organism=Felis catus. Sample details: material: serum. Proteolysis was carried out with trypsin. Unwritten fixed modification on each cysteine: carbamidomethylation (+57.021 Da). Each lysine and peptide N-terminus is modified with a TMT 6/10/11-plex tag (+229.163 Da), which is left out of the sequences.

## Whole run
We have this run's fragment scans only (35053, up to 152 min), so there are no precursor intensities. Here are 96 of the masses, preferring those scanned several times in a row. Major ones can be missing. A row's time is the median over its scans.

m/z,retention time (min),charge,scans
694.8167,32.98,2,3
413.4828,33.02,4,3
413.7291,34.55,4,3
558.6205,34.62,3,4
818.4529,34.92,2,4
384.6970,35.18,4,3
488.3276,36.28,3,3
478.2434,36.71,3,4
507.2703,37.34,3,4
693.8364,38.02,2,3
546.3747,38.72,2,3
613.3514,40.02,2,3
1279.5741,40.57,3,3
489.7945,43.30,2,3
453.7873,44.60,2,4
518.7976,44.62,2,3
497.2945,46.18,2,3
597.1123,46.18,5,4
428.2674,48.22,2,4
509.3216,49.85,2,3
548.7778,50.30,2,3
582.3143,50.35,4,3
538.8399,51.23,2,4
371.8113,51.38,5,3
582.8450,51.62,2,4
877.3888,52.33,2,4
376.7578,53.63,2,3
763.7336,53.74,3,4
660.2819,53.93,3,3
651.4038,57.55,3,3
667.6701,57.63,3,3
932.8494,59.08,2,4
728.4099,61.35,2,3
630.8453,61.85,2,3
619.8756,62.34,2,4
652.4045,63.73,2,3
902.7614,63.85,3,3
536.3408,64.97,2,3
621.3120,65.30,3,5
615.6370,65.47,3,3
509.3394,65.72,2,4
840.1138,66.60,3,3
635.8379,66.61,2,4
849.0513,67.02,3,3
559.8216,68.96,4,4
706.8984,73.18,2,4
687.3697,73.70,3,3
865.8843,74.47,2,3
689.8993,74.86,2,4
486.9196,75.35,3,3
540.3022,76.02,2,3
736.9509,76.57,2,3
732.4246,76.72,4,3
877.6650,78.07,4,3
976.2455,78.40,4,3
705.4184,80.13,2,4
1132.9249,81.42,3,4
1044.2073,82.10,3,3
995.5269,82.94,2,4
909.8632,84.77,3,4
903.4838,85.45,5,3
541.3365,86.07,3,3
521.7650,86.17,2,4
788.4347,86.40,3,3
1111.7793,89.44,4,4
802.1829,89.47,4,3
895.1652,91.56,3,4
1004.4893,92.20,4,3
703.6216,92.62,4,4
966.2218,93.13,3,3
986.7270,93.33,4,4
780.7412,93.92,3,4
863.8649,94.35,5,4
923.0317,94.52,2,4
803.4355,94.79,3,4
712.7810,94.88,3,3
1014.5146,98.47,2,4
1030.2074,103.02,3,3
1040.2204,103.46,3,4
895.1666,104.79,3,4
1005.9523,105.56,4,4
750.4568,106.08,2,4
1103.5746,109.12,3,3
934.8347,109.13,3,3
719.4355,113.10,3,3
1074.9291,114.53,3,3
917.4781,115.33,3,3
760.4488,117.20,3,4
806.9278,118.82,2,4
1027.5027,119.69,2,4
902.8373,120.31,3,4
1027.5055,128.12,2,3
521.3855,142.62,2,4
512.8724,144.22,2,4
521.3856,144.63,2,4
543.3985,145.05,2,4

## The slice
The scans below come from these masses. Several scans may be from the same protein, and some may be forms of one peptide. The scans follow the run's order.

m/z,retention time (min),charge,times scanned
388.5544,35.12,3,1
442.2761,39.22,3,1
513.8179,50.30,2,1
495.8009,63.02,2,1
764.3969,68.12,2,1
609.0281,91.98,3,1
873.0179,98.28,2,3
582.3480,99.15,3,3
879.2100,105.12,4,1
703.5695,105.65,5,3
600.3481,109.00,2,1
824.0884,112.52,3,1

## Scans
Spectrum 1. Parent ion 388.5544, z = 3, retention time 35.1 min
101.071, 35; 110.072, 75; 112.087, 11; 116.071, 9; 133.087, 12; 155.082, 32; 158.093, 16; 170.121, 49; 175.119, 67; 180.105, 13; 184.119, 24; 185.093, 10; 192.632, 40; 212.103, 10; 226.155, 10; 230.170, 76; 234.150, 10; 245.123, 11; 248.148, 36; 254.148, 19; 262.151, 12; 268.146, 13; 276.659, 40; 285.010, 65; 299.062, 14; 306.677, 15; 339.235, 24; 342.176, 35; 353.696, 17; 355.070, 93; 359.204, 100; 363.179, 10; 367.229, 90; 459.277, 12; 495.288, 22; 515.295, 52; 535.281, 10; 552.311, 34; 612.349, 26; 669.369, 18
Top hit: HQGPGVPSR, very high, 99%
Source protein: Ig lambda variable (A0A291NHB4)
Peak identities:
101.071, 35 immonium Q; 110.072, 75 immonium H; 112.087, 11 immonium R-NH3; 116.071, 9 unassigned; 133.087, 12 unassigned; 155.082, 32 int(GP); 158.093, 16 y1-NH3; 170.121, 49 unassigned; 175.119, 67 y1; 180.105, 13 y3++; 184.119, 24 b1++; 185.093, 10 int(PS); 192.632, 40 unassigned; 212.103, 10 int(GPG); 226.155, 10 unassigned; 230.170, 76 tag ion; 234.150, 10 unassigned; 245.123, 11 y2-NH3; 248.148, 36 b2++; 254.148, 19 int(PGV); 262.151, 12 y2; 268.146, 13 b3-NH3++; 276.659, 40 b3++; 285.010, 65 unassigned; 299.062, 14 unassigned; 306.677, 15 y6++; 339.235, 24 a1; 342.176, 35 y3-NH3; 353.696, 17 b5++; 355.070, 93 unassigned; 359.204, 100 y3; 363.179, 10 unassigned; 367.229, 90 b1; 459.277, 12 unassigned; 495.288, 22 b2; 515.295, 52 y5; 535.281, 10 b3-NH3; 552.311, 34 b3; 612.349, 26 y6; 669.369, 18 y7

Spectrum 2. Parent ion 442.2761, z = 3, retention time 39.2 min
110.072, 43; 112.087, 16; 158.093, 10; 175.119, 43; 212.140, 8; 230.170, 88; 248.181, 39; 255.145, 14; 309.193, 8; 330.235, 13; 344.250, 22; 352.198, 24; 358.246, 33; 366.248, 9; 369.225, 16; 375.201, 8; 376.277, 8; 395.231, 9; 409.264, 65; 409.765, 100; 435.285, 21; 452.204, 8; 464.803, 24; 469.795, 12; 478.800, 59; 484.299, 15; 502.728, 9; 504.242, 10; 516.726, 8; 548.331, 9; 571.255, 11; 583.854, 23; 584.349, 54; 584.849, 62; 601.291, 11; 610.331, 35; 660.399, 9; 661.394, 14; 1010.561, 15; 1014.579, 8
Top hit: QKPGSPPR, very high, 99%
Source protein: Ig lambda variable (A0A291NHB4)
Peak identities:
110.072, 43 unassigned; 112.087, 16 immonium R-NH3; 158.093, 10 y1-NH3; 175.119, 43 y1; 212.140, 8 unassigned; 230.170, 88 tag ion; 248.181, 39 unassigned; 255.145, 14 y2-NH3; 309.193, 8 unassigned; 330.235, 13 a1; 344.250, 22 unassigned; 352.198, 24 y3-NH3; 358.246, 33 b2++; 366.248, 9 unassigned; 369.225, 16 y3; 375.201, 8 unassigned; 376.277, 8 unassigned; 395.231, 9 unassigned; 409.264, 65 unassigned; 409.765, 100 unassigned; 435.285, 21 b4++; 452.204, 8 unassigned; 464.803, 24 unassigned; 469.795, 12 b5-H2O++; 478.800, 59 b5++; 484.299, 15 y7++; 502.728, 9 unassigned; 504.242, 10 unassigned; 516.726, 8 unassigned; 548.331, 9 unassigned; 571.255, 11 unassigned; 583.854, 23 unassigned; 584.349, 54 unassigned; 584.849, 62 unassigned; 601.291, 11 unassigned; 610.331, 35 y6; 660.399, 9 unassigned; 661.394, 14 unassigned; 1010.561, 15 unassigned; 1014.579, 8 unassigned

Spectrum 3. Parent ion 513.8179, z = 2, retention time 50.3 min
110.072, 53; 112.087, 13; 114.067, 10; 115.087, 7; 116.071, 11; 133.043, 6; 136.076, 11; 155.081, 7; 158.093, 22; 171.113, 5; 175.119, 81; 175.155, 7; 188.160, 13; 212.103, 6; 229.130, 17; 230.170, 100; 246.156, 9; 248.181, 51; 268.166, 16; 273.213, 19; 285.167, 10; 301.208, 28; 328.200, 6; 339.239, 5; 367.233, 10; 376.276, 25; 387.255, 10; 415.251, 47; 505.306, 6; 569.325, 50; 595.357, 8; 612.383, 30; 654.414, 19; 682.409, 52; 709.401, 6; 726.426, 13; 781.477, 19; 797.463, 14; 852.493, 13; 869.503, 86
Top hit: ANPGLVAR, very high, 99%
Source protein: Lipopolysaccharide-binding protein (LBP, A0ABI8A2Q5)
Peak identities:
110.072, 53 unassigned; 112.087, 13 immonium R-NH3; 114.067, 10 unassigned; 115.087, 7 unassigned; 116.071, 11 unassigned; 133.043, 6 unassigned; 136.076, 11 unassigned; 155.081, 7 int(PG); 158.093, 22 y1-NH3; 171.113, 5 int(GL); 175.119, 81 y1; 175.155, 7 unassigned; 188.160, 13 unassigned; 212.103, 6 int(NP); 229.130, 17 y2-NH3; 230.170, 100 tag ion; 246.156, 9 y2; 248.181, 51 unassigned; 268.166, 16 int(PGL); 273.213, 19 a1; 285.167, 10 unassigned; 301.208, 28 b1; 328.200, 6 y3-NH3; 339.239, 5 unassigned; 367.233, 10 int(PGLV); 376.276, 25 unassigned; 387.255, 10 a2; 415.251, 47 b2; 505.306, 6 parent-NH3++; 569.325, 50 b4; 595.357, 8 y6-NH3; 612.383, 30 y6; 654.414, 19 a5; 682.409, 52 b5; 709.401, 6 y7-NH3; 726.426, 13 y7; 781.477, 19 b6; 797.463, 14 unassigned; 852.493, 13 unassigned; 869.503, 86 unassigned

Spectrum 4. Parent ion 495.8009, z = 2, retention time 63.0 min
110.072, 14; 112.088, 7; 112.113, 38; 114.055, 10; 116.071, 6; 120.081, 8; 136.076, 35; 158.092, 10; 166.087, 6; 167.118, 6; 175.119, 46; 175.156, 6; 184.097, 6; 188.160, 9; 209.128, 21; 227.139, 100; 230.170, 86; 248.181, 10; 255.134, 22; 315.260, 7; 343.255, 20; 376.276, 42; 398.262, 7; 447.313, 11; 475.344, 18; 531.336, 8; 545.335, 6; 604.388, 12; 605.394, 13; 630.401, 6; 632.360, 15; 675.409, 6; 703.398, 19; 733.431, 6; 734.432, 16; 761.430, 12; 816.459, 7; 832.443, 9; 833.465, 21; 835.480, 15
Top hit: PAFSAIR, very high, 98%
Source protein: Complement C1q subcomponent subunit A (C1QA, A0ABI8A7P4)
Peak identities:
110.072, 14 unassigned; 112.088, 7 immonium R-NH3; 112.113, 38 unassigned; 114.055, 10 unassigned; 116.071, 6 unassigned; 120.081, 8 immonium F; 136.076, 35 unassigned; 158.092, 10 y1-NH3; 166.087, 6 unassigned; 167.118, 6 unassigned; 175.119, 46 y1; 175.156, 6 unassigned; 184.097, 6 unassigned; 188.160, 9 unassigned; 209.128, 21 unassigned; 227.139, 100 unassigned; 230.170, 86 tag ion; 248.181, 10 unassigned; 255.134, 22 unassigned; 315.260, 7 unassigned; 343.255, 20 unassigned; 376.276, 42 unassigned; 398.262, 7 b2; 447.313, 11 unassigned; 475.344, 18 unassigned; 531.336, 8 unassigned; 545.335, 6 b3; 604.388, 12 unassigned; 605.394, 13 unassigned; 630.401, 6 unassigned; 632.360, 15 b4; 675.409, 6 unassigned; 703.398, 19 b5; 733.431, 6 unassigned; 734.432, 16 unassigned; 761.430, 12 unassigned; 816.459, 7 unassigned; 832.443, 9 unassigned; 833.465, 21 unassigned; 835.480, 15 unassigned

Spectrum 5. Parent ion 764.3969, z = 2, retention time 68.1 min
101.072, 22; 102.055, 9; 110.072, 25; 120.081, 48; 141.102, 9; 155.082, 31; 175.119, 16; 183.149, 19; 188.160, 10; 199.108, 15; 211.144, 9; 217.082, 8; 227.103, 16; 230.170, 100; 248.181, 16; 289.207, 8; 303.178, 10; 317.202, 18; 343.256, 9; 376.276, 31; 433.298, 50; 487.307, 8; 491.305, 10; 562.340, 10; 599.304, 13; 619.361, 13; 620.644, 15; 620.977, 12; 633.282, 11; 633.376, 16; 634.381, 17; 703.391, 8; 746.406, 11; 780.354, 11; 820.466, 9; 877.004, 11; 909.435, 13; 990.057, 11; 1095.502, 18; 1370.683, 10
Top hit: SLGFCDAN[Deamidated]GK, very high, 99%
Source protein: Complement C1q subcomponent subunit A (C1QA, A0ABI8A7P4)
Peak identities:
101.072, 22 unassigned; 102.055, 9 unassigned; 110.072, 25 unassigned; 120.081, 48 immonium F; 141.102, 9 unassigned; 155.082, 31 unassigned; 175.119, 16 unassigned; 183.149, 19 unassigned; 188.160, 10 unassigned; 199.108, 15 unassigned; 211.144, 9 unassigned; 217.082, 8 unassigned; 227.103, 16 unassigned; 230.170, 100 tag ion; 248.181, 16 unassigned; 289.207, 8 a1; 303.178, 10 unassigned; 317.202, 18 b1; 343.256, 9 unassigned; 376.276, 31 y1; 433.298, 50 y2; 487.307, 8 b3; 491.305, 10 unassigned; 562.340, 10 unassigned; 599.304, 13 unassigned; 619.361, 13 y4; 620.644, 15 unassigned; 620.977, 12 unassigned; 633.282, 11 unassigned; 633.376, 16 unassigned; 634.381, 17 b4; 703.391, 8 unassigned; 746.406, 11 unassigned; 780.354, 11 unassigned; 820.466, 9 unassigned; 877.004, 11 unassigned; 909.435, 13 b6; 990.057, 11 unassigned; 1095.502, 18 b8; 1370.683, 10 unassigned

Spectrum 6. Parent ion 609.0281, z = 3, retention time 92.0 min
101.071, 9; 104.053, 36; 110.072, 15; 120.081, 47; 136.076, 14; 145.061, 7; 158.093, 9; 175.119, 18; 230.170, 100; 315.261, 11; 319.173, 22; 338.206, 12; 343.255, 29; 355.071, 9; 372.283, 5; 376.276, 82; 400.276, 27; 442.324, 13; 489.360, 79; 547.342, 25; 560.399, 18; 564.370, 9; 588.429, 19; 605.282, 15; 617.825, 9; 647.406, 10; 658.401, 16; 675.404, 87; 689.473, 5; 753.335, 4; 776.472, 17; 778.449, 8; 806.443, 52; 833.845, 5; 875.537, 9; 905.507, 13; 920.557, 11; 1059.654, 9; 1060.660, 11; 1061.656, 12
Top hit: GIFQMVSGSTVLK, very high, 98%
Source protein: Complement C1q subcomponent subunit A (C1QA, A0ABI8A7P4)
Peak identities:
101.071, 9 immonium Q; 104.053, 36 immonium M; 110.072, 15 unassigned; 120.081, 47 immonium F; 136.076, 14 unassigned; 145.061, 7 int(SG); 158.093, 9 unassigned; 175.119, 18 unassigned; 230.170, 100 tag ion; 315.261, 11 unassigned; 319.173, 22 unassigned; 338.206, 12 unassigned; 343.255, 29 unassigned; 355.071, 9 unassigned; 372.283, 5 a2; 376.276, 82 y1; 400.276, 27 b2; 442.324, 13 unassigned; 489.360, 79 y2; 547.342, 25 b3; 560.399, 18 unassigned; 564.370, 9 unassigned; 588.429, 19 y3; 605.282, 15 unassigned; 617.825, 9 unassigned; 647.406, 10 a4; 658.401, 16 unassigned; 675.404, 87 b4; 689.473, 5 y4; 753.335, 4 unassigned; 776.472, 17 unassigned; 778.449, 8 a5; 806.443, 52 b5; 833.845, 5 unassigned; 875.537, 9 unassigned; 905.507, 13 b6; 920.557, 11 y7; 1059.654, 9 unassigned; 1060.660, 11 unassigned; 1061.656, 12 unassigned

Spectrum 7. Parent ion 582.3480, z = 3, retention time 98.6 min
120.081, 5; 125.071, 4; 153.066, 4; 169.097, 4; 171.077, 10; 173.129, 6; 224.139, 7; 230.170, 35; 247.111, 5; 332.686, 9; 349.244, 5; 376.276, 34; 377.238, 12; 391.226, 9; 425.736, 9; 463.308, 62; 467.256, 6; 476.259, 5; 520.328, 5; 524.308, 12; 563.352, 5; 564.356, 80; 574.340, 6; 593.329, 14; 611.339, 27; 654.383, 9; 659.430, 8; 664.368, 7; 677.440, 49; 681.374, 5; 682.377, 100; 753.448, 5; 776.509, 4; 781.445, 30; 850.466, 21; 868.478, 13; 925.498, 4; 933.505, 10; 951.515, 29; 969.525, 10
Top hit: FFSAVSTVLTSK, very high, 99%
Source protein: Hemoglobin subunit alpha (HBA, P07405) (or a close relative)
Peak identities:
120.081, 5 immonium F; 125.071, 4 unassigned; 153.066, 4 unassigned; 169.097, 4 unassigned; 171.077, 10 unassigned; 173.129, 6 unassigned; 224.139, 7 unassigned; 230.170, 35 tag ion; 247.111, 5 unassigned; 332.686, 9 unassigned; 349.244, 5 a1; 376.276, 34 y1; 377.238, 12 b1; 391.226, 9 unassigned; 425.736, 9 unassigned; 463.308, 62 y2; 467.256, 6 unassigned; 476.259, 5 unassigned; 520.328, 5 unassigned; 524.308, 12 b2; 563.352, 5 unassigned; 564.356, 80 y3; 574.340, 6 unassigned; 593.329, 14 b3-H2O; 611.339, 27 b3; 654.383, 9 a4; 659.430, 8 y4-H2O; 664.368, 7 b4-H2O; 677.440, 49 y4; 681.374, 5 unassigned; 682.377, 100 b4; 753.448, 5 a5; 776.509, 4 y5; 781.445, 30 b5; 850.466, 21 b6-H2O; 868.478, 13 b6; 925.498, 4 unassigned; 933.505, 10 unassigned; 951.515, 29 b7-H2O; 969.525, 10 b7

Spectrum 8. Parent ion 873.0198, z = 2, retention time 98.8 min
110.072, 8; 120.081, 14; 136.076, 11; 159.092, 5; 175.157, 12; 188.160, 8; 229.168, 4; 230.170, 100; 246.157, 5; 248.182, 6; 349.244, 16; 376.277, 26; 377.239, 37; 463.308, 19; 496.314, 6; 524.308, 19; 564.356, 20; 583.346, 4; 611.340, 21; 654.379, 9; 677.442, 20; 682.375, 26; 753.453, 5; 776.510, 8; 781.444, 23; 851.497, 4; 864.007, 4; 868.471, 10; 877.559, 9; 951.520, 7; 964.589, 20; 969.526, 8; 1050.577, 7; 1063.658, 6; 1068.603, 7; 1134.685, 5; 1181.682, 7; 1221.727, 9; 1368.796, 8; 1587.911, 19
The same neutral mass as scan 7, at another charge and at about the same time. Recurring here: scan 7's b5, b6, b7, y1, y2, y3, y4 and y5.
Top hit: FFSAVSTVLTSK, very high, 99%
Source protein: Hemoglobin subunit alpha (HBA, P07405) (or a close relative)
Peak identities:
110.072, 8 unassigned; 120.081, 14 immonium F; 136.076, 11 unassigned; 159.092, 5 unassigned; 175.157, 12 unassigned; 188.160, 8 unassigned; 229.168, 4 unassigned; 230.170, 100 tag ion; 246.157, 5 unassigned; 248.182, 6 unassigned; 349.244, 16 a1; 376.277, 26 y1; 377.239, 37 b1; 463.308, 19 y2; 496.314, 6 a2; 524.308, 19 b2; 564.356, 20 y3; 583.346, 4 a3; 611.340, 21 b3; 654.379, 9 a4; 677.442, 20 y4; 682.375, 26 b4; 753.453, 5 a5; 776.510, 8 y5; 781.444, 23 b5; 851.497, 4 unassigned; 864.007, 4 parent-H2O++; 868.471, 10 b6; 877.559, 9 y6; 951.520, 7 b7-H2O; 964.589, 20 y7; 969.526, 8 b7; 1050.577, 7 b8-H2O; 1063.658, 6 y8; 1068.603, 7 b8; 1134.685, 5 y9; 1181.682, 7 b9; 1221.727, 9 y10; 1368.796, 8 y11; 1587.911, 19 unassigned

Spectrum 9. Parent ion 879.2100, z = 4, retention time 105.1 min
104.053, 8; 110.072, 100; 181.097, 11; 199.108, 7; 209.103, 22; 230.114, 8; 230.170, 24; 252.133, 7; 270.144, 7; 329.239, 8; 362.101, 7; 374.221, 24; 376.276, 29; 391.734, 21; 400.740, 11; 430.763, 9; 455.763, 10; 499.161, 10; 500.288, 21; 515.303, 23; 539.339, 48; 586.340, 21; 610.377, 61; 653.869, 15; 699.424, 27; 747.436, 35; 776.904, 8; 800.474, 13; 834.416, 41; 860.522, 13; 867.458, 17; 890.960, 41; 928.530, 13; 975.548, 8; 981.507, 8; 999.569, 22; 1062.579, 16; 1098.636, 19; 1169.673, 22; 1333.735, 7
Top hit: VADALTQAVAHMDDLPTAMSALSDLHAYK, very high, 99%
Source protein: Hemoglobin subunit alpha (HBA, P07405) (or a close relative)
Peak identities:
104.053, 8 immonium M; 110.072, 100 immonium H; 181.097, 11 int(PT-H2O); 199.108, 7 int(PT); 209.103, 22 int(AH); 230.114, 8 int(TQ); 230.170, 24 tag ion; 252.133, 7 int(PTA-H2O); 270.144, 7 int(PTA); 329.239, 8 b1; 362.101, 7 int(MDD); 374.221, 24 y4++; 376.276, 29 y1; 391.734, 21 unassigned; 400.740, 11 unassigned; 430.763, 9 y5++; 455.763, 10 unassigned; 499.161, 10 int(HMDD); 500.288, 21 unassigned; 515.303, 23 b3; 539.339, 48 y2; 586.340, 21 b4; 610.377, 61 y3; 653.869, 15 b11++; 699.424, 27 b5; 747.436, 35 y4; 776.904, 8 b13++; 800.474, 13 b6; 834.416, 41 b14++; 860.522, 13 y5; 867.458, 17 y14++; 890.960, 41 b15++; 928.530, 13 b7; 975.548, 8 y6; 981.507, 8 y16++; 999.569, 22 b8; 1062.579, 16 y7; 1098.636, 19 b9; 1169.673, 22 b10; 1333.735, 7 y10

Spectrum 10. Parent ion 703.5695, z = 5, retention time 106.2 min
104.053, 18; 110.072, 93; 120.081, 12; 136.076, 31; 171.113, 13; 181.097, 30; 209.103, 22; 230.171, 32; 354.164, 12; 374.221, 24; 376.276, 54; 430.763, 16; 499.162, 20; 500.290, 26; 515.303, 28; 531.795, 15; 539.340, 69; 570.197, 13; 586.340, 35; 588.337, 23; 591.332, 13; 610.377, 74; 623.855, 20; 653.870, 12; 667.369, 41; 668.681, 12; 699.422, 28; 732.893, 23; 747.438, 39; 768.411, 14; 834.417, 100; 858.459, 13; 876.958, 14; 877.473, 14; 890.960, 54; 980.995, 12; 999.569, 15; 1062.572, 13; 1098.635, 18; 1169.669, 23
Same neutral mass as scan 9, at another charge. Recurring here: scan 9's b15++, y1, y2, y3, y4, y4++, y5++ and y7.
Top hit: VADALTQAVAHMDDLPTAMSALSDLHAYK, very high, 99%
Source protein: Hemoglobin subunit alpha (HBA, P07405) (or a close relative)
Peak identities:
104.053, 18 immonium M; 110.072, 93 immonium H; 120.081, 12 unassigned; 136.076, 31 immonium Y; 171.113, 13 int(AV); 181.097, 30 unassigned; 209.103, 22 int(AH); 230.171, 32 tag ion; 354.164, 12 unassigned; 374.221, 24 y4++; 376.276, 54 y1; 430.763, 16 y5++; 499.162, 20 int(HMDD); 500.290, 26 unassigned; 515.303, 28 b3; 531.795, 15 y7++; 539.340, 69 y2; 570.197, 13 unassigned; 586.340, 35 b4; 588.337, 23 y8++; 591.332, 13 unassigned; 610.377, 74 y3; 623.855, 20 y9++; 653.870, 12 b11++; 667.369, 41 y10++; 668.681, 12 unassigned; 699.422, 28 b5; 732.893, 23 y11++; 747.438, 39 y4; 768.411, 14 y12++; 834.417, 100 b14++; 858.459, 13 y14-H2O++; 876.958, 14 unassigned; 877.473, 14 unassigned; 890.960, 54 b15++; 980.995, 12 b17-H2O++; 999.569, 15 b8; 1062.572, 13 y7; 1098.635, 18 b9; 1169.669, 23 b10

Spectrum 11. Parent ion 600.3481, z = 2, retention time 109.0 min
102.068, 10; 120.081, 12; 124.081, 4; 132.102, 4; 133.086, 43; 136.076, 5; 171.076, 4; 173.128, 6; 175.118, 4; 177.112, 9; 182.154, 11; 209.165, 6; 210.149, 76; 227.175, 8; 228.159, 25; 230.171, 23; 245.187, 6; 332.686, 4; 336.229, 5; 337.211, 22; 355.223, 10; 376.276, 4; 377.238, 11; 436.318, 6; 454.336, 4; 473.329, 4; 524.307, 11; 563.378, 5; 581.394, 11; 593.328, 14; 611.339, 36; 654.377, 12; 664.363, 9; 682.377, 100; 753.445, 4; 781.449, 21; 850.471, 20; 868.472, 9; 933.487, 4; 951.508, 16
Compared with scan 7, this peptide measures about 545.34 Da lighter. Recurring here: scan 7's b1, b2, b3, b4, b5 and b6. Shifted by that mass: scan 7's y4 to 132.102 (y1 here).
Top hit: FFSAVSTVL, very high, 99%
Source protein: Hemoglobin subunit alpha (HBA, P07405) (or a close relative)
Peak identities:
102.068, 10 unassigned; 120.081, 12 immonium F; 124.081, 4 unassigned; 132.102, 4 y1; 133.086, 43 unassigned; 136.076, 5 unassigned; 171.076, 4 unassigned; 173.128, 6 unassigned; 175.118, 4 unassigned; 177.112, 9 unassigned; 182.154, 11 unassigned; 209.165, 6 unassigned; 210.149, 76 unassigned; 227.175, 8 unassigned; 228.159, 25 unassigned; 230.171, 23 tag ion; 245.187, 6 unassigned; 332.686, 4 unassigned; 336.229, 5 unassigned; 337.211, 22 unassigned; 355.223, 10 unassigned; 376.276, 4 unassigned; 377.238, 11 b1; 436.318, 6 unassigned; 454.336, 4 unassigned; 473.329, 4 unassigned; 524.307, 11 b2; 563.378, 5 unassigned; 581.394, 11 unassigned; 593.328, 14 b3-H2O; 611.339, 36 b3; 654.377, 12 a4; 664.363, 9 b4-H2O; 682.377, 100 b4; 753.445, 4 a5; 781.449, 21 b5; 850.471, 20 b6-H2O; 868.472, 9 b6; 933.487, 4 unassigned; 951.508, 16 b7-H2O

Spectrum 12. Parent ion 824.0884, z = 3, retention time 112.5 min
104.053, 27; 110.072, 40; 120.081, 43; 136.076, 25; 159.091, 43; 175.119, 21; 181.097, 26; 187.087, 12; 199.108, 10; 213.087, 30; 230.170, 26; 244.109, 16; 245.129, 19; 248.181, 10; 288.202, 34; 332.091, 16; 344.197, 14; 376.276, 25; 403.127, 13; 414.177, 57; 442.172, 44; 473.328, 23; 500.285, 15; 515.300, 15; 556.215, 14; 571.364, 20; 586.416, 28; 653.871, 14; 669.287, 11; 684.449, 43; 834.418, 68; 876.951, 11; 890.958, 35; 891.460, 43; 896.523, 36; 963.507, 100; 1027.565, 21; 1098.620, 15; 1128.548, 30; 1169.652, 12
Top hit: VADALTQAVAHMDDLPTAMSAL, low, 45%; or something else, low, 55%
Source protein: Hemoglobin subunit alpha (HBA, P07405) (or a close relative), if the peptide is right
Peak identities:
104.053, 27 immonium M; 110.072, 40 immonium H; 120.081, 43 unassigned; 136.076, 25 unassigned; 159.091, 43 unassigned; 175.119, 21 unassigned; 181.097, 26 unassigned; 187.087, 12 unassigned; 199.108, 10 unassigned; 213.087, 30 unassigned; 230.170, 26 tag ion; 244.109, 16 unassigned; 245.129, 19 unassigned; 248.181, 10 unassigned; 288.202, 34 unassigned; 332.091, 16 unassigned; 344.197, 14 unassigned; 376.276, 25 unassigned; 403.127, 13 unassigned; 414.177, 57 unassigned; 442.172, 44 unassigned; 473.328, 23 unassigned; 500.285, 15 unassigned; 515.300, 15 b3; 556.215, 14 unassigned; 571.364, 20 unassigned; 586.416, 28 unassigned; 653.871, 14 b11++; 669.287, 11 unassigned; 684.449, 43 unassigned; 834.418, 68 b14++; 876.951, 11 unassigned; 890.958, 35 b15++; 891.460, 43 b15++ iso1; 896.523, 36 unassigned; 963.507, 100 unassigned; 1027.565, 21 unassigned; 1098.620, 15 b9; 1128.548, 30 unassigned; 1169.652, 12 b10

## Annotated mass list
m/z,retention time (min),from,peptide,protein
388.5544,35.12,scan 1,HQGPGVPSR,Ig lambda variable (A0A291NHB4)
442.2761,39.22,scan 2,QKPGSPPR,Ig lambda variable (A0A291NHB4)
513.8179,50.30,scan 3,ANPGLVAR,LBP
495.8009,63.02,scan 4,PAFSAIR,C1QA
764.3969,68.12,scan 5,SLGFCDAN[Deamidated]GK,C1QA
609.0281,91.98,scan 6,GIFQMVSGSTVLK,C1QA
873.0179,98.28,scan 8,FFSAVSTVLTSK,HBA (or a close relative)
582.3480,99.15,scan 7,FFSAVSTVLTSK,HBA (or a close relative)
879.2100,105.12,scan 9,VADALTQAVAHMDDLPTAMSALSDLHAYK,HBA (or a close relative)
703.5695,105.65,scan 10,VADALTQAVAHMDDLPTAMSALSDLHAYK,HBA (or a close relative)
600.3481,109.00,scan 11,FFSAVSTVL,HBA (or a close relative)
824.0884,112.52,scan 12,VADALTQAVAHMDDLPTAMSAL (only a guess),"HBA (or a close relative), if the peptide is right"

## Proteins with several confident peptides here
- Scans 1 and 2: 2 peptides of Ig lambda variable (A0A291NHB4). These scans cover residues 59-66 and 78-86 of its 196 residues.
- Scans 4, 5 and 6: 3 peptides of Complement C1q subcomponent subunit A (C1QA, A0ABI8A7P4). These scans cover residues 149-155 and 220-242 of its 279 residues.
- Scans 7, 8, 9, 10 and 11: 3 peptides of Hemoglobin subunit alpha (HBA, P07405). These scans cover residues 62-90 and 128-139 of its 141 residues. Scan 12 may belong here too.